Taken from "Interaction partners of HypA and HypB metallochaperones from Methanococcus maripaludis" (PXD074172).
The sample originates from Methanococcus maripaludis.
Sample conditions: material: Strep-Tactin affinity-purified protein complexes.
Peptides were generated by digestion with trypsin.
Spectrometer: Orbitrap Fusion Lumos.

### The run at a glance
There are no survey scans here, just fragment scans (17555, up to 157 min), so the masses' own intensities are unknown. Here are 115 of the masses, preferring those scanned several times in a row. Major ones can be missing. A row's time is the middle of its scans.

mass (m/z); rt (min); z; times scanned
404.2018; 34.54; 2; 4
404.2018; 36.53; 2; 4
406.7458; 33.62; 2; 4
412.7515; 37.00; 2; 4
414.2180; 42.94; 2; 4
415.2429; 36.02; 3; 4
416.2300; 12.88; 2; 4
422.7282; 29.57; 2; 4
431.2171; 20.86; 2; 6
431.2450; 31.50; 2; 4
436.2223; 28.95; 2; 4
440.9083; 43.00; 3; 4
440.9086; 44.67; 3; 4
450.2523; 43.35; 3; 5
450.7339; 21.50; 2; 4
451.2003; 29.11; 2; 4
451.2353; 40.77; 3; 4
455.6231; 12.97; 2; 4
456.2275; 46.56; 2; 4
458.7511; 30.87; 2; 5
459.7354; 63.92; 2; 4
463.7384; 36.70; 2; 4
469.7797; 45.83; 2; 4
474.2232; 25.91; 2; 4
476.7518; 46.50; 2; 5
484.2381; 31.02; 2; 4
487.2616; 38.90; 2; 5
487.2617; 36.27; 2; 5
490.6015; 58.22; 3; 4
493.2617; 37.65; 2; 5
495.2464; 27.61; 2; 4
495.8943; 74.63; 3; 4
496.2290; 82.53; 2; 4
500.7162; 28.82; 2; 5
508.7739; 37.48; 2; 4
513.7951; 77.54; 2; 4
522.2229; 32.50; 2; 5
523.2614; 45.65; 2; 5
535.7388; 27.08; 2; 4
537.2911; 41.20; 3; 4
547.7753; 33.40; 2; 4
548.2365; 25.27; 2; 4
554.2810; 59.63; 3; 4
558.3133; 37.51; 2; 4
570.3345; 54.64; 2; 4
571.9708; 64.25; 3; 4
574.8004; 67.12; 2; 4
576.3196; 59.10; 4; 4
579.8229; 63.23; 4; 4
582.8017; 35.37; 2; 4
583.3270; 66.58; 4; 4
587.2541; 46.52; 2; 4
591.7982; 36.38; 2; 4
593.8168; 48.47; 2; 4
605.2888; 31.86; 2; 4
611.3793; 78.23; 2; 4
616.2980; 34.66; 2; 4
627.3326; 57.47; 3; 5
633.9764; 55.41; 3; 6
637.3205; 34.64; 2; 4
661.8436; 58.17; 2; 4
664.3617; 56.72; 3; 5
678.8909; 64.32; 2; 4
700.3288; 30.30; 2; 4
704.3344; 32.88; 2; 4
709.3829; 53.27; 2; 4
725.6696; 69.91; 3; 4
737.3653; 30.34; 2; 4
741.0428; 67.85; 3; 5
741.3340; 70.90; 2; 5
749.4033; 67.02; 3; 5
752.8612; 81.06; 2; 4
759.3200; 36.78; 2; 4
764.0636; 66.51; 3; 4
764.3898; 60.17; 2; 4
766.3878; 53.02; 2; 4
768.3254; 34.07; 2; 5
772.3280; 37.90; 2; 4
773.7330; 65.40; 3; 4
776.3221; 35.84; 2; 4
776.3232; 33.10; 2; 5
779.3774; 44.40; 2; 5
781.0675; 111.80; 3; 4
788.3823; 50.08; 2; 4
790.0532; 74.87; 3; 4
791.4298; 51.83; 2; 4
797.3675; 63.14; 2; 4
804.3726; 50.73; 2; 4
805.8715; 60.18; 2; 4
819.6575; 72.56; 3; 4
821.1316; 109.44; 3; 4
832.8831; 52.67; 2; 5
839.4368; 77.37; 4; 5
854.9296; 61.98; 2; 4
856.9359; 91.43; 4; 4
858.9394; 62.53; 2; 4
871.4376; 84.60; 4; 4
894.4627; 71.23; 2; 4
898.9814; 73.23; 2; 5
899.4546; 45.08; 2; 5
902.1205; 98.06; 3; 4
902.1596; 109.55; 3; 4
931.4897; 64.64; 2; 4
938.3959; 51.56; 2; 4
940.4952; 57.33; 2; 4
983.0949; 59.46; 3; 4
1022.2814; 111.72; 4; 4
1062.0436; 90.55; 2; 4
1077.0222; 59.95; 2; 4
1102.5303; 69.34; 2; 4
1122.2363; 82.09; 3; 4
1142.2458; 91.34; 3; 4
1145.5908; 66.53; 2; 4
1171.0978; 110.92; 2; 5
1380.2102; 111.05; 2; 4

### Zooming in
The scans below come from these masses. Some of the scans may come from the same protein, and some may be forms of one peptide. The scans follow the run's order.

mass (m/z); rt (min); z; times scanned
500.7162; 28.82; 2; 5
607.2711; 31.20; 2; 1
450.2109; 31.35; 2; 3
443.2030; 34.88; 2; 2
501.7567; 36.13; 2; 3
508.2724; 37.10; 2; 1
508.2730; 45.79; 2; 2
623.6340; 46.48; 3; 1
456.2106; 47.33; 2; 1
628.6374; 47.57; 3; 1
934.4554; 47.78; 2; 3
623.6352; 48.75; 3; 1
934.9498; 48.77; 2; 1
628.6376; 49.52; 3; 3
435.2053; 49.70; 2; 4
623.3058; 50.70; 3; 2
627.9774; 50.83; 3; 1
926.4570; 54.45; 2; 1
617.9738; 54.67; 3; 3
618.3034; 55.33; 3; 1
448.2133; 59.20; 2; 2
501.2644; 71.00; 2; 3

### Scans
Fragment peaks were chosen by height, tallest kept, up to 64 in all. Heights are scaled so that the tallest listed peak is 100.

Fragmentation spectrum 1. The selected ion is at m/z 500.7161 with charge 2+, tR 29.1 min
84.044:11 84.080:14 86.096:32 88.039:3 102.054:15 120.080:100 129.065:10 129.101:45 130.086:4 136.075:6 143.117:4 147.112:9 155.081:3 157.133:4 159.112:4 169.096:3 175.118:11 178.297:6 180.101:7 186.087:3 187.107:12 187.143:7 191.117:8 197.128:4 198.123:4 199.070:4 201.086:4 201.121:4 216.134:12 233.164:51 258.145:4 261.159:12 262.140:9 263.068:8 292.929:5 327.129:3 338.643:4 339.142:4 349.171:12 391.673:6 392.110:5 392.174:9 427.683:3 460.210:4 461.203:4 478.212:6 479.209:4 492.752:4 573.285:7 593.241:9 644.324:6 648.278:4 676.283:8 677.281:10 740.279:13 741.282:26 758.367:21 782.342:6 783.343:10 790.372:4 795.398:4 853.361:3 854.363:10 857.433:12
Best candidate: FLM[Oxidation]DESKD
Assignment confidence: 95%
Fragment matches: 84.044 (imm(E-H2O)); 84.080 (imm(K-NH3)); 86.096 (imm(L/I)); 88.039 (imm(D)); 102.054 (imm(E)); 120.080 (imm(F)); 233.164 (a(2)); 261.159 (b(2)); 262.140 (y(2)); 349.171 (y(3)); 392.110 (int M[Oxidation]DE); 460.210 (y(4)-H2O); 478.212 (y(4)); 593.241 (y(5)); 676.283 (y(6)-CH4SO); 740.279 (y(6)); 853.361 (y(7))

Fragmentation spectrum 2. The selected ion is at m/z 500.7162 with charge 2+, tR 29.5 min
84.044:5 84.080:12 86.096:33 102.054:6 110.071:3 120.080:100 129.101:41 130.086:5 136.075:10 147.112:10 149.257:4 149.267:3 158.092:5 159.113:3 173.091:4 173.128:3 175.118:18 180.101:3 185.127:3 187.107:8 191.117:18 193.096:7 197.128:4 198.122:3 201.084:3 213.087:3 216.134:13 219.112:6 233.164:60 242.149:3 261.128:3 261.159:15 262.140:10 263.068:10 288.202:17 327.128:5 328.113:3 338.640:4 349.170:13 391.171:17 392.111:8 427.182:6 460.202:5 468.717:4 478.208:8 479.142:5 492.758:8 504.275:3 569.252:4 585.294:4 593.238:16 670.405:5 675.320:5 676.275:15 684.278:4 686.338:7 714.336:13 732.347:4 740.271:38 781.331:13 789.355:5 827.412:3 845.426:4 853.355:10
Same precursor as scan 1 and at about the same time. Shared peaks include that scan's b(2), y(2), y(3), y(4), y(5), y(6) and y(7).
Best candidate: FLM[Oxidation]DESKD
Assignment confidence: 99%
Fragment matches: 84.044 (imm(E-H2O)); 84.080 (imm(K-NH3)); 86.096 (imm(L/I)); 102.054 (imm(E)); 120.080 (imm(F)); 198.122 (int SK-H2O); 216.134 (int SK); 233.164 (a(2)); 261.128 (int LM[Oxidation]); 261.159 (b(2)); 262.140 (y(2)); 263.068 (int M[Oxidation]D); 349.170 (y(3)); 392.111 (int M[Oxidation]DE); 427.182 (y(7)^2); 460.202 (y(4)-H2O); 468.717 (parent-CH4SO^2); 478.208 (y(4)); 479.142 (int M[Oxidation]DES); 593.238 (y(5)); 676.275 (y(6)-CH4SO); 740.271 (y(6)); 789.355 (y(7)-CH4SO); 853.355 (y(7))

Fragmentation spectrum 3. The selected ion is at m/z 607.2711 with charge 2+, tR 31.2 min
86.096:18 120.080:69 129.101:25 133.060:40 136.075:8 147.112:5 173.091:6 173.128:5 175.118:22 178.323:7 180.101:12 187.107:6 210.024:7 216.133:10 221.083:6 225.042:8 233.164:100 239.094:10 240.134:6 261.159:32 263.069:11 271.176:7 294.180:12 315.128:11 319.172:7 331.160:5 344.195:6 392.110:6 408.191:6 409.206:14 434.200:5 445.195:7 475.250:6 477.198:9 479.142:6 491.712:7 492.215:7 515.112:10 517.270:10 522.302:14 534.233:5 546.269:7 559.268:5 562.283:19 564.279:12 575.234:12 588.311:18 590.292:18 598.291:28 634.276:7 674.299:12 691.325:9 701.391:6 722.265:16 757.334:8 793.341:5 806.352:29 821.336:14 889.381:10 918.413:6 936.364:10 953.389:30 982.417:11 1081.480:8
Against scan 2, the neutral mass is about 213.11 Da heavier. The peaks in common include scan 2's b(2). Shifted by that mass: that scan's y(2) to 475.250 (y(4) here), y(3) to 562.283 (y(5) here), y(4) to 691.325 (y(6) here), y(5) to 806.352 (y(7) here), y(6) to 953.389 (y(8) here).
Best candidate: FLM[Oxidation]DESKDVN
Assignment confidence: 99%
Fragment matches: 86.096 (imm(L/I)); 120.080 (imm(F)); 133.060 (y(1)); 216.133 (int SK); 233.164 (a(2)); 261.159 (b(2)); 263.069 (int M[Oxidation]D); 331.160 (int SKD); 344.195 (b(3)-CH4SO); 392.110 (int M[Oxidation]DE); 408.191 (b(3)); 434.200 (b(7)^2); 445.195 (y(8)-CH4SO^2); 475.250 (y(4)); 477.198 (y(8)^2); 479.142 (int M[Oxidation]DES); 491.712 (b(8)^2); 492.215 (b(8)^2 M+1); 562.283 (y(5)); 674.299 (y(6)-NH3); 691.325 (y(6)); 806.352 (y(7)); 918.413 (b(8)-CH4SO); 936.364 (y(8)-NH3); 953.389 (y(8)); 982.417 (b(8)); 1081.480 (b(9))

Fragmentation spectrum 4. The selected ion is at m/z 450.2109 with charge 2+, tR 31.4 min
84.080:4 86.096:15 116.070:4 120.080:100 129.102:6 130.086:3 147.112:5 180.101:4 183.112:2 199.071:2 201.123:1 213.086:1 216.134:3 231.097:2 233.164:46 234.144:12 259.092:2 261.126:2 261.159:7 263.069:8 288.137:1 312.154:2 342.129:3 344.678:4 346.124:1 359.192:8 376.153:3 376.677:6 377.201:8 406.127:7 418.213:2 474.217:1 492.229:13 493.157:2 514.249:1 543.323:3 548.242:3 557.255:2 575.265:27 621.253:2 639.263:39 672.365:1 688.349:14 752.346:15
Compared with scan 1, the neutral mass is about 101.01 Da lighter. Shared peaks include scan 1's b(2). Shifted by that mass: scan 1's y(4) to 377.201 (y(3) here), y(5) to 492.229 (y(4) here), y(6) to 639.263 (y(5) here), y(7) to 752.346 (y(6) here).
Best candidate: FLM[Oxidation]DE[Methyl]SK
Assignment confidence: 90%
Fragment matches: 84.080 (imm(K-NH3)); 86.096 (imm(L/I)); 120.080 (imm(F)); 129.102 (y(1)-H2O); 130.086 (y(1)-NH3); 147.112 (y(1)); 213.086 (int E[Methyl]S-H2O); 216.134 (y(2)-H2O); 231.097 (int E[Methyl]S); 233.164 (a(2)); 234.144 (y(2)); 259.092 (int DE[Methyl]); 261.126 (int LM[Oxidation]); 261.159 (b(2)); 263.069 (int M[Oxidation]D); 344.678 (y(6)-CH4SO^2); 346.124 (int DE[Methyl]S); 359.192 (y(3)-H2O); 376.153 (int LM[Oxidation]D); 376.677 (y(6)^2); 377.201 (y(3)); 406.127 (int M[Oxidation]DE[Methyl]); 418.213 (parent-CH4SO^2); 474.217 (y(4)-H2O); 492.229 (y(4)); 493.157 (int M[Oxidation]DE[Methyl]S); 575.265 (y(5)-CH4SO); 621.253 (y(5)-H2O); 639.263 (y(5)); 688.349 (y(6)-CH4SO); 752.346 (y(6))

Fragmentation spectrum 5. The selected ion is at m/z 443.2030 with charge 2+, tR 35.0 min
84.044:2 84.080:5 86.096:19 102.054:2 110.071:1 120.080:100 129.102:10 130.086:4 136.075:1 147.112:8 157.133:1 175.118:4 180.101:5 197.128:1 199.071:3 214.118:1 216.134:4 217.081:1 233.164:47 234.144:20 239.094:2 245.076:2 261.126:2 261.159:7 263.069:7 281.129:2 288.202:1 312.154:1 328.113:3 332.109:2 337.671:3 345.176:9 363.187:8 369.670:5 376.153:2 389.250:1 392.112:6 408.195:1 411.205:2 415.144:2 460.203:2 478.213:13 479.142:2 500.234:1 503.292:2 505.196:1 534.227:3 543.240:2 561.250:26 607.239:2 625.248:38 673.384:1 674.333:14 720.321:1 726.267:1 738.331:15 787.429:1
Compared with scan 4, this peptide measures about 14.02 Da lighter. Shared peaks include that scan's b(2), y(1) and y(2). Moved by the same mass, divided by the ion's charge: that scan's y(3) to 363.187, y(4) to 478.213, y(5) to 625.248, y(6) to 738.331, y(6)^2 to 369.670.
Best candidate: FLM[Oxidation]DESK
Assignment confidence: 99%
Fragment matches: 84.044 (imm(E-H2O)); 84.080 (imm(K-NH3)); 86.096 (imm(L/I)); 102.054 (imm(E)); 120.080 (imm(F)); 129.102 (y(1)-H2O); 130.086 (y(1)-NH3); 147.112 (y(1)); 199.071 (int ES-H2O); 216.134 (y(2)-H2O); 217.081 (int ES); 233.164 (a(2)); 234.144 (y(2)); 245.076 (int DE); 261.126 (int LM[Oxidation]); 261.159 (b(2)); 263.069 (int M[Oxidation]D); 332.109 (int DES); 337.671 (y(6)-CH4SO^2); 345.176 (y(3)-H2O); 363.187 (y(3)); 369.670 (y(6)^2); 376.153 (int LM[Oxidation]D); 392.112 (int M[Oxidation]DE); 408.195 (b(3)); 411.205 (parent-CH4SO^2); 460.203 (y(4)-H2O); 478.213 (y(4)); 479.142 (int M[Oxidation]DES); 505.196 (int LM[Oxidation]DE); 561.250 (y(5)-CH4SO); 607.239 (y(5)-H2O); 625.248 (y(5)); 674.333 (y(6)-CH4SO); 720.321 (y(6)-H2O); 738.331 (y(6))

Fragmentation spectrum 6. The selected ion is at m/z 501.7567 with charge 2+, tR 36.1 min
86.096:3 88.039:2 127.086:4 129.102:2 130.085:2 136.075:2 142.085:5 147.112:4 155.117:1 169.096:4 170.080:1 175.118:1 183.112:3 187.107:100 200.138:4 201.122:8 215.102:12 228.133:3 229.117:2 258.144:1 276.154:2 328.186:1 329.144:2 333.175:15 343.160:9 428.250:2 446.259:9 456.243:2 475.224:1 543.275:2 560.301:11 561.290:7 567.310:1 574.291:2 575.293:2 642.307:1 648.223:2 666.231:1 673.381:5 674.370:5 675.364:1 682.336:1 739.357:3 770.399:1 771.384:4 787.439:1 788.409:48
Best candidate: DVNIN[Deamidated]IGEK
Assignment confidence: 85%
Other possibilities: DVN[Deamidated]INIGEK (prob. 10%)
Too few site-determining ions to place the modification firmly.
Fragment matches for the first candidate: 86.096 (imm(L/I)); 88.039 (a(1)); 129.102 (y(1)-H2O); 130.085 (y(1)-NH3); 147.112 (y(1)); 187.107 (a(2)); 200.138 (int NI-CO); 201.122 (int IN[Deamidated]-CO); 215.102 (b(2)); 228.133 (int NI); 229.117 (int IN[Deamidated]); 258.144 (y(2)-H2O); 276.154 (y(2)); 329.144 (b(3)); 333.175 (y(3)); 343.160 (int NIN[Deamidated]); 428.250 (y(4)-H2O); 446.259 (y(4)); 456.243 (int NIN[Deamidated]I); 543.275 (y(5)-H2O); 561.290 (y(5)); 674.370 (y(6)); 770.399 (y(7)-H2O); 771.384 (y(7)-NH3); 788.409 (y(7))

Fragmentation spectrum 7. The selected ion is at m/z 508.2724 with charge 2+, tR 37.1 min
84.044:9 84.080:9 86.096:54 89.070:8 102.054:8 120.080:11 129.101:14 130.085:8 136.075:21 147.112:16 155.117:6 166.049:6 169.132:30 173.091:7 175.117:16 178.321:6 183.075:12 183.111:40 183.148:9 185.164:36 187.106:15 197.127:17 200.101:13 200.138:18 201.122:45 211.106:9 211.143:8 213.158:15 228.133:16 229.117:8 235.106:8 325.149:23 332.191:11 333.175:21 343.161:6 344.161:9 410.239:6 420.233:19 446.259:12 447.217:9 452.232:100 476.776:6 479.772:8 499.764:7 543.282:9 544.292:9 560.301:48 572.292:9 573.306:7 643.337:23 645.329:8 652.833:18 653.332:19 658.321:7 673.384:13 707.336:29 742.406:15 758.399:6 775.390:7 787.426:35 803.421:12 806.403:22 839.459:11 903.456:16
Best candidate: unknown

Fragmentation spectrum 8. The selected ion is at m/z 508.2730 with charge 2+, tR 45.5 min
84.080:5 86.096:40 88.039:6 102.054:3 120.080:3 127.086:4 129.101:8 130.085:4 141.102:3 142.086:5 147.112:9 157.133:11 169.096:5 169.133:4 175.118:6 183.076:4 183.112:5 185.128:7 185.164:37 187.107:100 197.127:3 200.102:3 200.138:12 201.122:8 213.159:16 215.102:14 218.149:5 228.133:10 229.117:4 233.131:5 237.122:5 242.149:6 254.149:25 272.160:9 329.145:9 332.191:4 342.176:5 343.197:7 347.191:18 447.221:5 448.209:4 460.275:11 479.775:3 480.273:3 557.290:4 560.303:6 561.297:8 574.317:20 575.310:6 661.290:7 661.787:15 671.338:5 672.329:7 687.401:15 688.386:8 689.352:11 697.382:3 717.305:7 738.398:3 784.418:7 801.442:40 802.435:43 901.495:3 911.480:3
Relative to scan 6, the neutral mass is about 13.03 Da heavier. Recurring here: scan 6's b(2), b(3) and y(1). Shifted by that mass: that scan's y(5) to 574.317, y(6) to 687.401, y(7) to 801.442.
Best candidate: DVNINIGE[Methyl]K
Assignment confidence: 90%
Fragment matches: 84.080 (imm(K-NH3)); 86.096 (imm(L/I)); 88.039 (a(1)); 129.101 (y(1)-H2O); 130.085 (y(1)-NH3); 147.112 (y(1)); 187.107 (a(2)); 200.138 (int NI-CO); 215.102 (b(2)); 228.133 (int NI); 272.160 (y(2)-H2O); 329.145 (b(3)); 342.176 (int NIN); 347.191 (y(3)); 460.275 (y(4)); 557.290 (y(5)-NH3); 574.317 (y(5)); 687.401 (y(6)); 784.418 (y(7)-NH3); 801.442 (y(7))

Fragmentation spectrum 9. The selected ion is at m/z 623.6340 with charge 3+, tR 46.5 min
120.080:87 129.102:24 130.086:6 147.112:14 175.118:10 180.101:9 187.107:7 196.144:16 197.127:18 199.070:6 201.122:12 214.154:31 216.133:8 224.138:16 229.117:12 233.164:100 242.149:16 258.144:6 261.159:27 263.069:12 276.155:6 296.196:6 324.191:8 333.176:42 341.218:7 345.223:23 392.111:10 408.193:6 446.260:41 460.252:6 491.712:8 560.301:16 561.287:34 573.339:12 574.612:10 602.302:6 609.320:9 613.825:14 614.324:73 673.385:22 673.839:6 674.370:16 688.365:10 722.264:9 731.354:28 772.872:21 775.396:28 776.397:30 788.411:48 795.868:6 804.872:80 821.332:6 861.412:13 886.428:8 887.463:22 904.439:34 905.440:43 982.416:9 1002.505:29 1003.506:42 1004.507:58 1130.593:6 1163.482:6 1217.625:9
Compared with scan 3, the neutral mass is about 655.35 Da heavier. Shared peaks include that scan's b(2), b(3), b(8) and b(8)^2. Shifted by that mass, divided by the ion's charge: scan 3's y(1) to 788.411 (y(7) here), y(4) to 1130.593 (y(10) here), y(5) to 1217.625 (y(11) here), y(8)^2 to 804.872 (y(14)^2 here).
Best candidate: FLM[Oxidation]DESKDVNIN[Deamidated]IGEK
Assignment confidence: 55%
Other possibilities: FLM[Oxidation]DESKDVN[Deamidated]INIGEK (prob. 40%)
Too few site-determining ions to place the modification firmly.
Fragment matches for the first candidate: 120.080 (imm(F)); 129.102 (y(1)-H2O); 130.086 (y(1)-NH3); 147.112 (y(1)); 201.122 (int IN[Deamidated]-CO); 216.133 (int SK); 229.117 (int IN[Deamidated]); 233.164 (a(2)); 258.144 (y(2)-H2O); 261.159 (b(2)); 263.069 (int M[Oxidation]D); 276.155 (y(2)); 333.176 (y(3)); 392.111 (int M[Oxidation]DE); 408.193 (b(3)); 446.260 (y(4)); 491.712 (b(8)^2); 561.287 (y(5)); 574.612 (y(15)^3); 602.302 (parent-CH4SO^3); 609.320 (y(11)^2); 673.839 (y(12)^2); 674.370 (y(6)); 731.354 (y(13)^2); 772.872 (y(14)-CH4SO^2); 788.411 (y(7)); 795.868 (y(14)-H2O^2); 804.872 (y(14)^2); 861.412 (y(15)^2); 982.416 (b(8)); 1002.505 (y(9)); 1130.593 (y(10)); 1217.625 (y(11))

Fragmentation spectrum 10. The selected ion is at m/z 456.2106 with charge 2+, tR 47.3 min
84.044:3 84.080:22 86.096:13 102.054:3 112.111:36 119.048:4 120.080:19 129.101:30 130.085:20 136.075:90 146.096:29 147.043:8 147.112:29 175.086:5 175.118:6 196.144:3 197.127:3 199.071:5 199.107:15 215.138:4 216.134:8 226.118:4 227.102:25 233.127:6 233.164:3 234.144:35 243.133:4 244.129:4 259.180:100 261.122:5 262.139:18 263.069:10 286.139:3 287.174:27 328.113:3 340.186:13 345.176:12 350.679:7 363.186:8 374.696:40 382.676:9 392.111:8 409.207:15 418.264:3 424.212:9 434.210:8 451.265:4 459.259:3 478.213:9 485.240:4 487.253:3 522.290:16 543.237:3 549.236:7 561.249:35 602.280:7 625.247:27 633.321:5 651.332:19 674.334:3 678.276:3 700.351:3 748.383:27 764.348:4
Best candidate: unidentified

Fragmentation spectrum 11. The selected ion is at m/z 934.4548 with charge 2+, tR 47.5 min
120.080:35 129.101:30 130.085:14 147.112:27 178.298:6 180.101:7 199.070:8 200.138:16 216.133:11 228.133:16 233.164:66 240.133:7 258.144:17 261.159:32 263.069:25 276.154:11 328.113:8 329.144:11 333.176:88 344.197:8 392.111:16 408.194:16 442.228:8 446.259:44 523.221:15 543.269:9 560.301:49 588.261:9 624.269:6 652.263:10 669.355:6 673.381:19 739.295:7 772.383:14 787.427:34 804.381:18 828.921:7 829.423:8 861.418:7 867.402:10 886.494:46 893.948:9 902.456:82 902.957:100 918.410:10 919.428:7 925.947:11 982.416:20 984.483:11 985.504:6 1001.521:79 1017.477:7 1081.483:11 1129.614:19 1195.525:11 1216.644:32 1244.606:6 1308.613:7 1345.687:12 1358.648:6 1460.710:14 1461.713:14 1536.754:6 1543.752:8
Against scan 3, the neutral mass is about 654.37 Da heavier. The peaks in common include that scan's b(2), b(3), b(8) and b(9). Shifted by that mass: that scan's y(1) to 787.427 (y(7) here), y(4) to 1129.614 (y(10) here), y(5) to 1216.644 (y(11) here), y(6) to 1345.687 (y(12) here), y(7) to 1460.710 (y(13) here).
Best candidate: FLM[Oxidation]DESKDVNINIGEK
Assignment confidence: 99%
Fragment matches: 120.080 (imm(F)); 129.101 (y(1)-H2O); 130.085 (y(1)-NH3); 147.112 (y(1)); 200.138 (int NI-CO); 216.133 (int SK); 228.133 (int NI); 233.164 (a(2)); 258.144 (y(2)-H2O); 261.159 (b(2)); 263.069 (int M[Oxidation]D); 276.154 (y(2)); 329.144 (int DVN); 333.176 (y(3)); 344.197 (b(3)-CH4SO); 392.111 (int M[Oxidation]DE); 408.194 (b(3)); 442.228 (int DVNI); 446.259 (y(4)); 523.221 (b(4)); 543.269 (y(5)-NH3); 560.301 (y(5)); 588.261 (b(5)-CH4SO); 624.269 (a(5)); 652.263 (b(5)); 673.381 (y(6)); 739.295 (b(6)); 772.383 (y(14)-CH4SO^2); 787.427 (y(7)); 804.381 (y(14)^2); 886.494 (y(8)); 902.456 (parent-CH4SO^2); 902.957 (parent-CH4SO^2 M+1); 925.947 (parent-NH3^2); 982.416 (b(8)); 1001.521 (y(9)); 1081.483 (b(9)); 1129.614 (y(10)); 1195.525 (b(10)); 1216.644 (y(11)); 1244.606 (b(11)-CH4SO); 1308.613 (b(11)); 1345.687 (y(12)); 1358.648 (b(12)-CH4SO); 1460.710 (y(13)); 1461.713 (y(13) M+1); 1543.752 (y(14)-CH4SO)

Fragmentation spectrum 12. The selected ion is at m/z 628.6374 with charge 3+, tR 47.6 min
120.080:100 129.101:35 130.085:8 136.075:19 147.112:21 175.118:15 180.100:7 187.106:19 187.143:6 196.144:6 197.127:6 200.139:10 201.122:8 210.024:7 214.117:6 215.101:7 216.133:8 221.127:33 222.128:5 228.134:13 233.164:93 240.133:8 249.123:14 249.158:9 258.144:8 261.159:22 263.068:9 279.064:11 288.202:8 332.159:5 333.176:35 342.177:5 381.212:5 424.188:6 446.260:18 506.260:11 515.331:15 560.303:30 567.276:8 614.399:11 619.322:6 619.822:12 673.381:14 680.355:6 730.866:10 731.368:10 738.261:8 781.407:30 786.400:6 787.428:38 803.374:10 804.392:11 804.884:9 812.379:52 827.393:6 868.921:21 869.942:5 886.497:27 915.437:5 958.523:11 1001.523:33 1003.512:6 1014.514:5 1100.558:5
Relative to scan 11, the neutral mass is about 16.00 Da heavier. Recurring here: that scan's y(1), y(3), y(4), y(5), y(6), y(7), y(8) and y(9). Shifted by that mass, divided by the ion's charge: scan 11's b(3) to 424.188, y(14)^2 to 812.379.
Best candidate: FLM[Dioxidation]DESKDVNINIGEK
Assignment confidence: 90%
Fragment matches: 120.080 (imm(F)); 129.101 (y(1)-H2O); 130.085 (y(1)-NH3); 147.112 (y(1)); 187.106 (int DV-CO); 200.139 (int NI-CO); 214.117 (int VN); 215.101 (int DV); 216.133 (int SK); 228.134 (int NI); 233.164 (a(2)); 258.144 (y(2)-H2O); 261.159 (b(2)); 279.064 (int M[Dioxidation]D); 333.176 (y(3)); 342.177 (int NIN); 424.188 (b(3)); 446.260 (y(4)); 560.303 (y(5)); 673.381 (y(6)); 730.866 (y(13)^2); 731.368 (y(13)^2 M+1); 787.428 (y(7)); 803.374 (y(14)-H2O^2); 804.884 (b(14)^2); 812.379 (y(14)^2); 868.921 (y(15)^2); 886.497 (y(8)); 1001.523 (y(9))

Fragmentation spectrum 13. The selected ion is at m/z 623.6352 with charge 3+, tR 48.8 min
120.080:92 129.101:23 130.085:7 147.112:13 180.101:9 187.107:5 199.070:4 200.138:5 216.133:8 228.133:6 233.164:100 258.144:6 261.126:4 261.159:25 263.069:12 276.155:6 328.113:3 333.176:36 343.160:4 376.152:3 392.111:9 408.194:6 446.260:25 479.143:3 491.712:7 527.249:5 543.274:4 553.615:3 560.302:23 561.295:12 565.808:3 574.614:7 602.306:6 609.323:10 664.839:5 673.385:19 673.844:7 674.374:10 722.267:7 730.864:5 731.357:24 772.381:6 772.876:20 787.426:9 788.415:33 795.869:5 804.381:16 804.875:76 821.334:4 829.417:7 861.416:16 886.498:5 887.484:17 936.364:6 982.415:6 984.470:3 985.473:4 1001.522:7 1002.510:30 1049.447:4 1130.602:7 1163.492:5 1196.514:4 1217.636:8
Relative to scan 11, the neutral mass is about 0.99 Da heavier. The peaks in common include scan 11's b(3), b(8), y(1), y(2), y(3), y(4), y(5) and y(6). Shifted by that mass: that scan's b(10) to 1196.514, y(7) to 788.415, y(8) to 887.484, y(9) to 1002.510, y(10) to 1130.602.
Best candidate: FLM[Oxidation]DESKDVN[Deamidated]INIGEK
Assignment confidence: 98%
Fragment matches: 120.080 (imm(F)); 129.101 (y(1)-H2O); 130.085 (y(1)-NH3); 147.112 (y(1)); 200.138 (int IN-CO); 216.133 (int SK); 228.133 (int IN); 233.164 (a(2)); 258.144 (y(2)-H2O); 261.126 (int LM[Oxidation]); 261.159 (b(2)); 263.069 (int M[Oxidation]D); 276.155 (y(2)); 333.176 (y(3)); 343.160 (int N[Deamidated]IN); 376.152 (int LM[Oxidation]D); 392.111 (int M[Oxidation]DE); 408.194 (b(3)); 446.260 (y(4)); 479.143 (int M[Oxidation]DES); 491.712 (b(8)^2); 543.274 (y(5)-NH3); 560.302 (y(5)); 565.808 (y(10)^2); 574.614 (y(15)^3); 602.306 (parent-CH4SO^3); 609.323 (y(11)^2); 664.839 (y(12)-H2O^2); 673.385 (y(6)); 673.844 (y(12)^2); 731.357 (y(13)^2); 772.876 (y(14)-CH4SO^2); 788.415 (y(7)); 795.869 (y(14)-H2O^2); 804.875 (y(14)^2); 829.417 (y(15)-CH4SO^2); 861.416 (y(15)^2); 887.484 (y(8)); 982.415 (b(8)); 985.473 (y(9)-NH3); 1002.510 (y(9)); 1130.602 (y(10)); 1196.514 (b(10)); 1217.636 (y(11))

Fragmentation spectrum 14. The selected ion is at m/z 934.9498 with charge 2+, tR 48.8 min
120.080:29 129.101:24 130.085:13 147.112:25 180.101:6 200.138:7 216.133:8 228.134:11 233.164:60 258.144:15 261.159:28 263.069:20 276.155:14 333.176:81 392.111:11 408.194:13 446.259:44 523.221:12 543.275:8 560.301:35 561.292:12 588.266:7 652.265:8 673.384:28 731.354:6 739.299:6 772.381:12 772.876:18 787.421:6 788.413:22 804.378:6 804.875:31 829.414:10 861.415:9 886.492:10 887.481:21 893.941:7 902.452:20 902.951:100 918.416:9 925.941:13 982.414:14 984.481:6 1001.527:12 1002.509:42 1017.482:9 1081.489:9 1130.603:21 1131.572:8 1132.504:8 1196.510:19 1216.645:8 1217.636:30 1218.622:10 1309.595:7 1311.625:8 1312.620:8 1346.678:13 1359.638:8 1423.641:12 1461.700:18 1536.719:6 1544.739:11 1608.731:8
Same neutral mass as scan 13, in a different charge state and at about the same time. The peaks in common include that scan's y(7), y(8), y(9), y(10), y(11), y(13)^2, y(14)^2 and y(15)^2.
Best candidate: FLM[Oxidation]DESKDVN[Deamidated]INIGEK
Assignment confidence: 99%
Fragment matches: 120.080 (imm(F)); 129.101 (y(1)-H2O); 130.085 (y(1)-NH3); 147.112 (y(1)); 200.138 (int IN-CO); 216.133 (int SK); 228.134 (int IN); 233.164 (a(2)); 258.144 (y(2)-H2O); 261.159 (b(2)); 263.069 (int M[Oxidation]D); 276.155 (y(2)); 333.176 (y(3)); 392.111 (int M[Oxidation]DE); 408.194 (b(3)); 446.259 (y(4)); 523.221 (b(4)); 543.275 (y(5)-NH3); 560.301 (y(5)); 588.266 (b(5)-CH4SO); 652.265 (b(5)); 673.384 (y(6)); 731.354 (y(13)^2); 739.299 (b(6)); 772.876 (y(14)-CH4SO^2); 788.413 (y(7)); 804.875 (y(14)^2); 829.414 (y(15)-CH4SO^2); 861.415 (y(15)^2); 887.481 (y(8)); 902.951 (parent-CH4SO^2); 918.416 (b(8)-CH4SO); 925.941 (parent-H2O^2); 982.414 (b(8)); 1002.509 (y(9)); 1017.482 (b(9)-CH4SO); 1081.489 (b(9)); 1130.603 (y(10)); 1196.510 (b(10)); 1217.636 (y(11)); 1309.595 (b(11)); 1346.678 (y(12)); 1359.638 (b(12)-CH4SO); 1423.641 (b(12)); 1461.700 (y(13)); 1536.719 (b(13)); 1544.739 (y(14)-CH4SO); 1608.731 (y(14))

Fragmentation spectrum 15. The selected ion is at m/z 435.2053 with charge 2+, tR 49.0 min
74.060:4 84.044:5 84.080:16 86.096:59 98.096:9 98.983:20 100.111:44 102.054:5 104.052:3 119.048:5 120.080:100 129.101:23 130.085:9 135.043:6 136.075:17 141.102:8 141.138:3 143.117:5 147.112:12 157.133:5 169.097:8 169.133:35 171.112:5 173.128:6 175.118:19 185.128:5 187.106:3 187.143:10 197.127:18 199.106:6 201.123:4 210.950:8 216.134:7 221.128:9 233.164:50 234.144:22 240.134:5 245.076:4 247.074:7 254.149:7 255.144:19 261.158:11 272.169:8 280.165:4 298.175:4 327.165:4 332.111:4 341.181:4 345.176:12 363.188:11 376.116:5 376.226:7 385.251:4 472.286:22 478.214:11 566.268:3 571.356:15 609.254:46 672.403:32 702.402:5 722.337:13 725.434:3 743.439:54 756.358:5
Compared with scan 5, the neutral mass is about 16.00 Da lighter. Shared peaks include that scan's b(2), y(1), y(2), y(3) and y(4). Shifted by that mass: that scan's y(5) to 609.254, y(6) to 722.337.
Best candidate: FLMDESK
Assignment confidence: 99%
Fragment matches: 84.044 (imm(E-H2O)); 84.080 (imm(K-NH3)); 86.096 (imm(L/I)); 102.054 (imm(E)); 104.052 (imm(M)); 120.080 (imm(F)); 129.101 (y(1)-H2O); 130.085 (y(1)-NH3); 147.112 (y(1)); 216.134 (y(2)-H2O); 233.164 (a(2)); 234.144 (y(2)); 245.076 (int DE); 247.074 (int MD); 261.158 (b(2)); 345.176 (y(3)-H2O); 363.188 (y(3)); 376.116 (int MDE); 478.214 (y(4)); 609.254 (y(5)); 722.337 (y(6))

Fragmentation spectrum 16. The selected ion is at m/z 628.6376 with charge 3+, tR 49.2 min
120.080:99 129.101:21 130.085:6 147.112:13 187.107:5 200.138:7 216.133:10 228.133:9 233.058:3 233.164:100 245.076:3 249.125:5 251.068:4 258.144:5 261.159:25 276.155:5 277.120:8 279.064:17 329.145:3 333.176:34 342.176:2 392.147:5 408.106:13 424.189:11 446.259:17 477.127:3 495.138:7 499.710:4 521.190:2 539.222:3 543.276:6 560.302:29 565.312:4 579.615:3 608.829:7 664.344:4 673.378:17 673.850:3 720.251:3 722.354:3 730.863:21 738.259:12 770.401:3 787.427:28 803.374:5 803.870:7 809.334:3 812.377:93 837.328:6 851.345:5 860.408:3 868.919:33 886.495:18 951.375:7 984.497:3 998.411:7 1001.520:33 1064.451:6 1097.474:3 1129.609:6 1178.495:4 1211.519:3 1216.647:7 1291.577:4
The same precursor as scan 12, but 2 min later. The peaks in common include scan 12's y(4), y(5), y(7), y(8), y(9), y(13)^2, y(14)^2 and y(15)^2.
Best candidate: FLM[Dioxidation]DESKDVNINIGEK
Assignment confidence: 90%
Fragment matches: 120.080 (imm(F)); 129.101 (y(1)-H2O); 130.085 (y(1)-NH3); 147.112 (y(1)); 200.138 (int NI-CO); 216.133 (int SK); 228.133 (int NI); 233.164 (a(2)); 245.076 (int DE); 249.125 (int LM[Dioxidation]-CO); 251.068 (int M[Dioxidation]D-CO); 258.144 (y(2)-H2O); 261.159 (b(2)); 276.155 (y(2)); 277.120 (int LM[Dioxidation]); 279.064 (int M[Dioxidation]D); 329.145 (int DVN); 333.176 (y(3)); 342.176 (int NIN); 392.147 (int LM[Dioxidation]D); 408.106 (int M[Dioxidation]DE); 424.189 (b(3)); 446.259 (y(4)); 495.138 (int M[Dioxidation]DES); 499.710 (b(8)^2); 521.190 (int LM[Dioxidation]DE); 543.276 (y(5)-NH3); 560.302 (y(5)); 565.312 (y(10)^2); 579.615 (y(15)^3); 608.829 (y(11)^2); 664.344 (y(12)-H2O^2); 722.354 (y(13)-NH3^2); 730.863 (y(13)^2); 770.401 (y(7)-NH3); 787.427 (y(7)); 803.374 (y(14)-H2O^2); 803.870 (y(14)-NH3^2); 812.377 (y(14)^2); 868.919 (y(15)^2); 886.495 (y(8)); 984.497 (y(9)-NH3); 998.411 (b(8)); 1001.520 (y(9)); 1097.474 (b(9)); 1129.609 (y(10)); 1211.519 (b(10)); 1216.647 (y(11))

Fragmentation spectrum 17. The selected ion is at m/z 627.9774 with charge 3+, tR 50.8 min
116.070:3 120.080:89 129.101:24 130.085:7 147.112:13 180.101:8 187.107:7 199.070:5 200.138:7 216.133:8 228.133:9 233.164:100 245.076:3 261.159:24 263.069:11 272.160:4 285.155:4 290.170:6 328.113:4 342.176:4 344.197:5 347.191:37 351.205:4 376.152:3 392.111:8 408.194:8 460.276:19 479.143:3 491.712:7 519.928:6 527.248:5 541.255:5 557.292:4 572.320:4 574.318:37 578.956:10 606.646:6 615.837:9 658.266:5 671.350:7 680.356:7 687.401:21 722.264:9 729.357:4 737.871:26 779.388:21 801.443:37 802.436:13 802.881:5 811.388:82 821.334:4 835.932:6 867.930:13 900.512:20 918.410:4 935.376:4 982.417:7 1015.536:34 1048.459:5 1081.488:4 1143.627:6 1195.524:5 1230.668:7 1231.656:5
Compared with scan 11, this peptide measures about 14.02 Da heavier. Shared peaks include scan 11's b(2), b(3), b(8), b(9), b(10) and y(1). Shifted by that mass: that scan's y(2) to 290.170, y(3) to 347.191, y(4) to 460.276, y(5) to 574.318, y(6) to 687.401.
Best candidate: FLM[Oxidation]DESKDVNINIGE[Methyl]K
Assignment confidence: 90%
Fragment matches: 120.080 (imm(F)); 129.101 (y(1)-H2O); 130.085 (y(1)-NH3); 147.112 (y(1)); 200.138 (int NI-CO); 216.133 (int SK); 228.133 (int NI); 233.164 (a(2)); 245.076 (int DE); 261.159 (b(2)); 263.069 (int M[Oxidation]D); 272.160 (y(2)-H2O); 285.155 (int NIG); 290.170 (y(2)); 342.176 (int NIN); 344.197 (b(3)-CH4SO); 347.191 (y(3)); 376.152 (int LM[Oxidation]D); 392.111 (int M[Oxidation]DE); 408.194 (b(3)); 460.276 (y(4)); 479.143 (int M[Oxidation]DES); 491.712 (b(8)^2); 557.292 (y(5)-NH3); 572.320 (y(10)^2); 574.318 (y(5)); 578.956 (y(15)^3); 606.646 (parent-CH4SO^3); 615.837 (y(11)^2); 671.350 (y(12)-H2O^2); 680.356 (y(12)^2); 687.401 (y(6)); 729.357 (y(13)-NH3^2); 737.871 (y(13)^2); 779.388 (y(14)-CH4SO^2); 801.443 (y(7)); 802.881 (y(14)-NH3^2); 811.388 (y(14)^2); 835.932 (y(15)-CH4SO^2); 867.930 (y(15)^2); 900.512 (y(8)); 982.417 (b(8)); 1015.536 (y(9)); 1081.488 (b(9)); 1143.627 (y(10)); 1195.524 (b(10)); 1230.668 (y(11))

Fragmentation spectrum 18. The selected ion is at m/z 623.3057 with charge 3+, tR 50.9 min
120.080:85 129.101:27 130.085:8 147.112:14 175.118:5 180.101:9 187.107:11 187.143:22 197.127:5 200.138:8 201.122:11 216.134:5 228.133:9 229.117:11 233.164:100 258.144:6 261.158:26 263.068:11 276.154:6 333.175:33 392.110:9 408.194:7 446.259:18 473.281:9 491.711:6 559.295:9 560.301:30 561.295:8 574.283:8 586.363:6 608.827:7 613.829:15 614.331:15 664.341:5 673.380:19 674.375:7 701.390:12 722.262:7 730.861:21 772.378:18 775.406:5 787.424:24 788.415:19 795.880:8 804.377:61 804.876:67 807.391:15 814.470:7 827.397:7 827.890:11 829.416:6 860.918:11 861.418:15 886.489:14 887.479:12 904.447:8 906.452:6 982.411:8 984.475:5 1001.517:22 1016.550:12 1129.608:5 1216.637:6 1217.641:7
The same neutral mass as scan 11, in a different charge state, but 3 min later. The peaks in common include that scan's y(5), y(6), y(7), y(8), y(9), y(10), y(11) and y(14)^2.
Best candidate: FLM[Oxidation]DESKDVNINIGEK
Assignment confidence: 99%
Fragment matches: 120.080 (imm(F)); 129.101 (y(1)-H2O); 130.085 (y(1)-NH3); 147.112 (y(1)); 200.138 (int NI-CO); 216.134 (int SK); 228.133 (int NI); 233.164 (a(2)); 258.144 (y(2)-H2O); 261.158 (b(2)); 263.068 (int M[Oxidation]D); 276.154 (y(2)); 333.175 (y(3)); 392.110 (int M[Oxidation]DE); 408.194 (b(3)); 446.259 (y(4)); 491.711 (b(8)^2); 560.301 (y(5)); 574.283 (y(15)^3); 608.827 (y(11)^2); 664.341 (y(12)-H2O^2); 673.380 (y(6)); 730.861 (y(13)^2); 772.378 (y(14)-CH4SO^2); 787.424 (y(7)); 804.377 (y(14)^2); 804.876 (y(14)^2 M+1); 860.918 (y(15)^2); 861.418 (y(15)^2 M+1); 886.489 (y(8)); 982.411 (b(8)); 1001.517 (y(9)); 1129.608 (y(10)); 1216.637 (y(11)); 1217.641 (y(11) M+1)

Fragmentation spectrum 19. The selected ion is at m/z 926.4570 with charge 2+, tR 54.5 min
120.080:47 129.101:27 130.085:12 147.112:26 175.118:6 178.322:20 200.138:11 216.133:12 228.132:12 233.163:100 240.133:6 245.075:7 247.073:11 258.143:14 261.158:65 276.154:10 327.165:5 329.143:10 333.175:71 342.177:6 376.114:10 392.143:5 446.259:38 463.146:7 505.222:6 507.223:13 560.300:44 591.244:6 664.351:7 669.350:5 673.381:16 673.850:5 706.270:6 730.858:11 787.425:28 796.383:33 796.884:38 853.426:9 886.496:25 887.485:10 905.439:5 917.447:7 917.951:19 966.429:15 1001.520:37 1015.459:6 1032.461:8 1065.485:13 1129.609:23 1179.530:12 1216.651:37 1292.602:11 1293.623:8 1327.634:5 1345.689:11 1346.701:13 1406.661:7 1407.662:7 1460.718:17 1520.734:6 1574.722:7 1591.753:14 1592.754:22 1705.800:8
Compared with scan 11, this peptide measures about 16.00 Da lighter. Recurring here: scan 11's y(6), y(7), y(8), y(9), y(10), y(11), y(12) and y(13). Moved by the same mass: scan 11's b(4) to 507.223, b(8) to 966.429, b(9) to 1065.485, b(10) to 1179.530, b(11) to 1292.602.
Best candidate: FLMDESKDVNINIGEK
Assignment confidence: 99%
Fragment matches: 120.080 (imm(F)); 129.101 (y(1)-H2O); 130.085 (y(1)-NH3); 147.112 (y(1)); 200.138 (int NI-CO); 216.133 (int SK); 228.132 (int NI); 233.163 (a(2)); 245.075 (int DE); 247.073 (int MD); 258.143 (y(2)-H2O); 261.158 (b(2)); 276.154 (y(2)); 329.143 (int DVN); 333.175 (y(3)); 342.177 (int NIN); 376.114 (int MDE); 446.259 (y(4)); 463.146 (int MDES); 507.223 (b(4)); 560.300 (y(5)); 664.351 (y(12)-H2O^2); 673.381 (y(6)); 730.858 (y(13)^2); 787.425 (y(7)); 796.383 (y(14)^2); 796.884 (y(14)^2 M+1); 886.496 (y(8)); 917.447 (parent-H2O^2); 917.951 (parent-NH3^2); 966.429 (b(8)); 1001.520 (y(9)); 1065.485 (b(9)); 1129.609 (y(10)); 1179.530 (b(10)); 1216.651 (y(11)); 1292.602 (b(11)); 1345.689 (y(12)); 1346.701 (y(12) M+1); 1406.661 (b(12)); 1407.662 (b(12) M+1); 1460.718 (y(13)); 1574.722 (y(14)-NH3); 1591.753 (y(14)); 1592.754 (y(14) M+1); 1705.800 (b(15))

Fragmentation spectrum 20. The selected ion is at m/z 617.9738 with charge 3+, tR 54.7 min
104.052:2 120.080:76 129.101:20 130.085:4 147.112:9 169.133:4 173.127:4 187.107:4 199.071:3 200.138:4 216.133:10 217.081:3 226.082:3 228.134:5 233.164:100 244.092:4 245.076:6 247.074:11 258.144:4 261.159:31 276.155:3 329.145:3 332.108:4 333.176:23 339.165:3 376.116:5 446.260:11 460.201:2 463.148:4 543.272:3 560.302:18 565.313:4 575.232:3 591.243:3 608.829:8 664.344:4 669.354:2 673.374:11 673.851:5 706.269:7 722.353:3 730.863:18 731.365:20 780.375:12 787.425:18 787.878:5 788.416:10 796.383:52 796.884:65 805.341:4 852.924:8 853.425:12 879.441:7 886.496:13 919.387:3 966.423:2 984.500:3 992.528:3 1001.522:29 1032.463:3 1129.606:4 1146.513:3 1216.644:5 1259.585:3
Same neutral mass as scan 19, in a different charge state and at about the same time. Shared peaks include scan 19's y(4), y(5), y(7), y(8), y(9), y(11), y(13)^2 and y(14)^2.
Best candidate: FLMDESKDVNINIGEK
Assignment confidence: 99%
Fragment matches: 104.052 (imm(M)); 120.080 (imm(F)); 129.101 (y(1)-H2O); 130.085 (y(1)-NH3); 147.112 (y(1)); 199.071 (int ES-H2O); 200.138 (int NI-CO); 216.133 (int SK); 217.081 (int ES); 228.134 (int NI); 233.164 (a(2)); 245.076 (int DE); 247.074 (int MD); 258.144 (y(2)-H2O); 261.159 (b(2)); 276.155 (y(2)); 329.145 (int DVN); 332.108 (int DES); 333.176 (y(3)); 376.116 (int MDE); 446.260 (y(4)); 460.201 (int DESK); 463.148 (int MDES); 543.272 (y(5)-NH3); 560.302 (y(5)); 565.313 (y(10)^2); 608.829 (y(11)^2); 664.344 (y(12)-H2O^2); 722.353 (y(13)-NH3^2); 730.863 (y(13)^2); 731.365 (y(13)^2 M+1); 780.375 (b(14)-NH3^2); 787.425 (y(7)); 796.383 (y(14)^2); 796.884 (y(14)^2 M+1); 852.924 (y(15)^2); 853.425 (y(15)^2 M+1); 886.496 (y(8)); 966.423 (b(8)); 984.500 (y(9)-NH3); 1001.522 (y(9)); 1216.644 (y(11))

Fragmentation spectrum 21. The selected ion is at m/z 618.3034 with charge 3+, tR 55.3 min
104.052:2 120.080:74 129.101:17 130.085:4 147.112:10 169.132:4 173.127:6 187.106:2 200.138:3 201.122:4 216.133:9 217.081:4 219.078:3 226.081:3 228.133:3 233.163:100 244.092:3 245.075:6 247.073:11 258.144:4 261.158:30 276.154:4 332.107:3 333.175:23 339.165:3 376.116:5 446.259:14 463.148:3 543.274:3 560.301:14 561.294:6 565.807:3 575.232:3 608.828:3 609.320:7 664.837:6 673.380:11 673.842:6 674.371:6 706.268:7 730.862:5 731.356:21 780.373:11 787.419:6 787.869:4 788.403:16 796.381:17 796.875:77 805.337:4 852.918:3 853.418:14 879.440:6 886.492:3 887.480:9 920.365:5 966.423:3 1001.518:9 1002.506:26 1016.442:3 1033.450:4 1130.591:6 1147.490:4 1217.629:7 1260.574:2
Compared with scan 20, the neutral mass is about 0.99 Da heavier. Recurring here: that scan's b(2), b(8), y(1), y(2), y(3), y(4) and y(5). Shifted by that mass, divided by the ion's charge: that scan's y(7) to 788.403, y(8) to 887.480, y(9) to 1002.506, y(10)^2 to 565.807, y(11) to 1217.629.
Best candidate: FLMDESKDVN[Deamidated]INIGEK
Assignment confidence: 75%
Other possibilities: FLMDESKDVNIN[Deamidated]IGEK (prob. 20%)
Too few site-determining ions to place the modification firmly.
Fragment matches for the first candidate: 104.052 (imm(M)); 120.080 (imm(F)); 129.101 (y(1)-H2O); 130.085 (y(1)-NH3); 147.112 (y(1)); 200.138 (int IN-CO); 216.133 (int SK); 217.081 (int ES); 219.078 (int MD-CO); 228.133 (int IN); 233.163 (a(2)); 245.075 (int DE); 247.073 (int MD); 258.144 (y(2)-H2O); 261.158 (b(2)); 276.154 (y(2)); 332.107 (int DES); 333.175 (y(3)); 376.116 (int MDE); 446.259 (y(4)); 463.148 (int MDES); 543.274 (y(5)-NH3); 560.301 (y(5)); 565.807 (y(10)^2); 609.320 (y(11)^2); 664.837 (y(12)-H2O^2); 673.380 (y(6)); 673.842 (y(12)^2); 731.356 (y(13)^2); 780.373 (b(14)-H2O^2); 787.869 (y(14)-H2O^2); 788.403 (y(7)); 796.875 (y(14)^2); 853.418 (y(15)^2); 887.480 (y(8)); 966.423 (b(8)); 1002.506 (y(9)); 1130.591 (y(10)); 1217.629 (y(11))

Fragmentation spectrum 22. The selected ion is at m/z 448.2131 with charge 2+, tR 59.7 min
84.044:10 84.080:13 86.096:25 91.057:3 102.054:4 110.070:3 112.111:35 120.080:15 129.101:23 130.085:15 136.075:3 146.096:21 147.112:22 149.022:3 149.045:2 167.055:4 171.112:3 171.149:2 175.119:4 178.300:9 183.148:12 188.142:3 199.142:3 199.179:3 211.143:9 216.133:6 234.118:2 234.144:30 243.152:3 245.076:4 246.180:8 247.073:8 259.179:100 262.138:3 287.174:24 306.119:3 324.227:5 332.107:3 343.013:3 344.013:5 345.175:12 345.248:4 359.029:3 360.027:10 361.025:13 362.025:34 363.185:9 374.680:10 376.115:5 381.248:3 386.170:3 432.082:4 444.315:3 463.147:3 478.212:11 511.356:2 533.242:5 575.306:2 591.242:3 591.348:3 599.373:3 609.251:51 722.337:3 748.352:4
Against scan 15, the neutral mass is about 26.02 Da heavier. Recurring here: that scan's y(1), y(2), y(3), y(4), y(5) and y(6). Shifted by that mass: that scan's b(2) to 287.174.
Best candidate: [Delta:H(2)C(2)]-FLMDESK
Assignment confidence: 75%
Fragment matches: 84.044 (imm(E-H2O)); 84.080 (imm(K-NH3)); 86.096 (imm(L/I)); 102.054 (imm(E)); 120.080 (imm(F)); 129.101 (y(1)-H2O); 130.085 (y(1)-NH3); 146.096 (a(1)); 147.112 (y(1)); 216.133 (y(2)-H2O); 234.144 (y(2)); 245.076 (int DE); 247.073 (int MD); 259.179 (a(2)); 287.174 (b(2)); 332.107 (int DES); 345.175 (y(3)-H2O); 363.185 (y(3)); 376.115 (int MDE); 463.147 (int MDES); 478.212 (y(4)); 533.242 (b(4)); 591.242 (y(5)-H2O); 609.251 (y(5)); 722.337 (y(6))

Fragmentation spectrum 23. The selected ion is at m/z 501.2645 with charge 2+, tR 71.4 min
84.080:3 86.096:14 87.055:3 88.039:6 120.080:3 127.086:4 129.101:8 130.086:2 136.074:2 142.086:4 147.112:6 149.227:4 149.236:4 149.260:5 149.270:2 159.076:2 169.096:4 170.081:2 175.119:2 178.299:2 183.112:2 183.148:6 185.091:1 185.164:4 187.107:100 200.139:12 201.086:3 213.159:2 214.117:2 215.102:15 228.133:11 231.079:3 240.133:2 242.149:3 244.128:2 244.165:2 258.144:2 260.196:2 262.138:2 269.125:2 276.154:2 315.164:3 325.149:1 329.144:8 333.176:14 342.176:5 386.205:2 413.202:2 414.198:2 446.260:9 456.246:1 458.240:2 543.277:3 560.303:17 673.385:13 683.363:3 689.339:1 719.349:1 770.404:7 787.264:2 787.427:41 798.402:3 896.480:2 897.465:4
Relative to scan 6, this peptide measures about 0.98 Da lighter. Shared peaks include that scan's b(2), b(3), y(1), y(2), y(3) and y(4). Moved by the same mass: that scan's y(5) to 560.303, y(6) to 673.385, y(7) to 787.427.
Best candidate: DVNINIGEK
Assignment confidence: 99%
Fragment matches: 84.080 (imm(K-NH3)); 86.096 (imm(L/I)); 87.055 (imm(N)); 88.039 (a(1)); 129.101 (y(1)-H2O); 130.086 (y(1)-NH3); 147.112 (y(1)); 187.107 (a(2)); 200.139 (int NI-CO); 214.117 (int VN); 215.102 (b(2)); 228.133 (int NI); 258.144 (y(2)-H2O); 276.154 (y(2)); 315.164 (y(3)-H2O); 329.144 (b(3)); 333.176 (y(3)); 342.176 (int NIN); 414.198 (int NIGE); 446.260 (y(4)); 543.277 (y(5)-NH3); 560.303 (y(5)); 673.385 (y(6)); 770.404 (y(7)-NH3); 787.427 (y(7))

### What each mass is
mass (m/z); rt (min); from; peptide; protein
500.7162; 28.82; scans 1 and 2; FLM[Oxidation]DESKD; slp
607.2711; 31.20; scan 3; FLM[Oxidation]DESKDVN; slp
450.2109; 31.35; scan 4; FLM[Oxidation]DE[Methyl]SK; slp
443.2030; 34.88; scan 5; FLM[Oxidation]DESK; slp
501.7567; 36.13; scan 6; DVNIN[Deamidated]IGEK (site uncertain); slp
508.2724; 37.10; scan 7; no label; -
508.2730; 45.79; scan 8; DVNINIGE[Methyl]K; slp
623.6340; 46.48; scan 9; FLM[Oxidation]DESKDVNIN[Deamidated]IGEK (site uncertain); slp
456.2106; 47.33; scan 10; no label; -
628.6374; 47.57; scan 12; FLM[Dioxidation]DESKDVNINIGEK; slp
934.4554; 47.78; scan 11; FLM[Oxidation]DESKDVNINIGEK; slp
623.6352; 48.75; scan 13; FLM[Oxidation]DESKDVN[Deamidated]INIGEK; slp
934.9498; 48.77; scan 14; FLM[Oxidation]DESKDVN[Deamidated]INIGEK; slp
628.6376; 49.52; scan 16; FLM[Dioxidation]DESKDVNINIGEK; slp
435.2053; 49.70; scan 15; FLMDESK; slp
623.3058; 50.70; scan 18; FLM[Oxidation]DESKDVNINIGEK; slp
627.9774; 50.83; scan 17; FLM[Oxidation]DESKDVNINIGE[Methyl]K; slp
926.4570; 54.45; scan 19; FLMDESKDVNINIGEK; slp
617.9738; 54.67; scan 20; FLMDESKDVNINIGEK; slp
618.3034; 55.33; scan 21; FLMDESKDVN[Deamidated]INIGEK (site uncertain); slp
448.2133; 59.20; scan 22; [Delta:H(2)C(2)]-FLMDESK (uncertain); slp, if the peptide is right
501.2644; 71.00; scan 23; DVNINIGEK; slp

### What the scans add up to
- Scans 1, 2, 3, 4, 5, 6, 8, 9, 11, 12, 13, 14, 15, 16, 17, 18, 19, 20, 21 and 23: 5 peptides of S-layer protein (slp, Q6M088). These scans cover residues 452-467 of its 575 residues. Scan 22 may belong here too.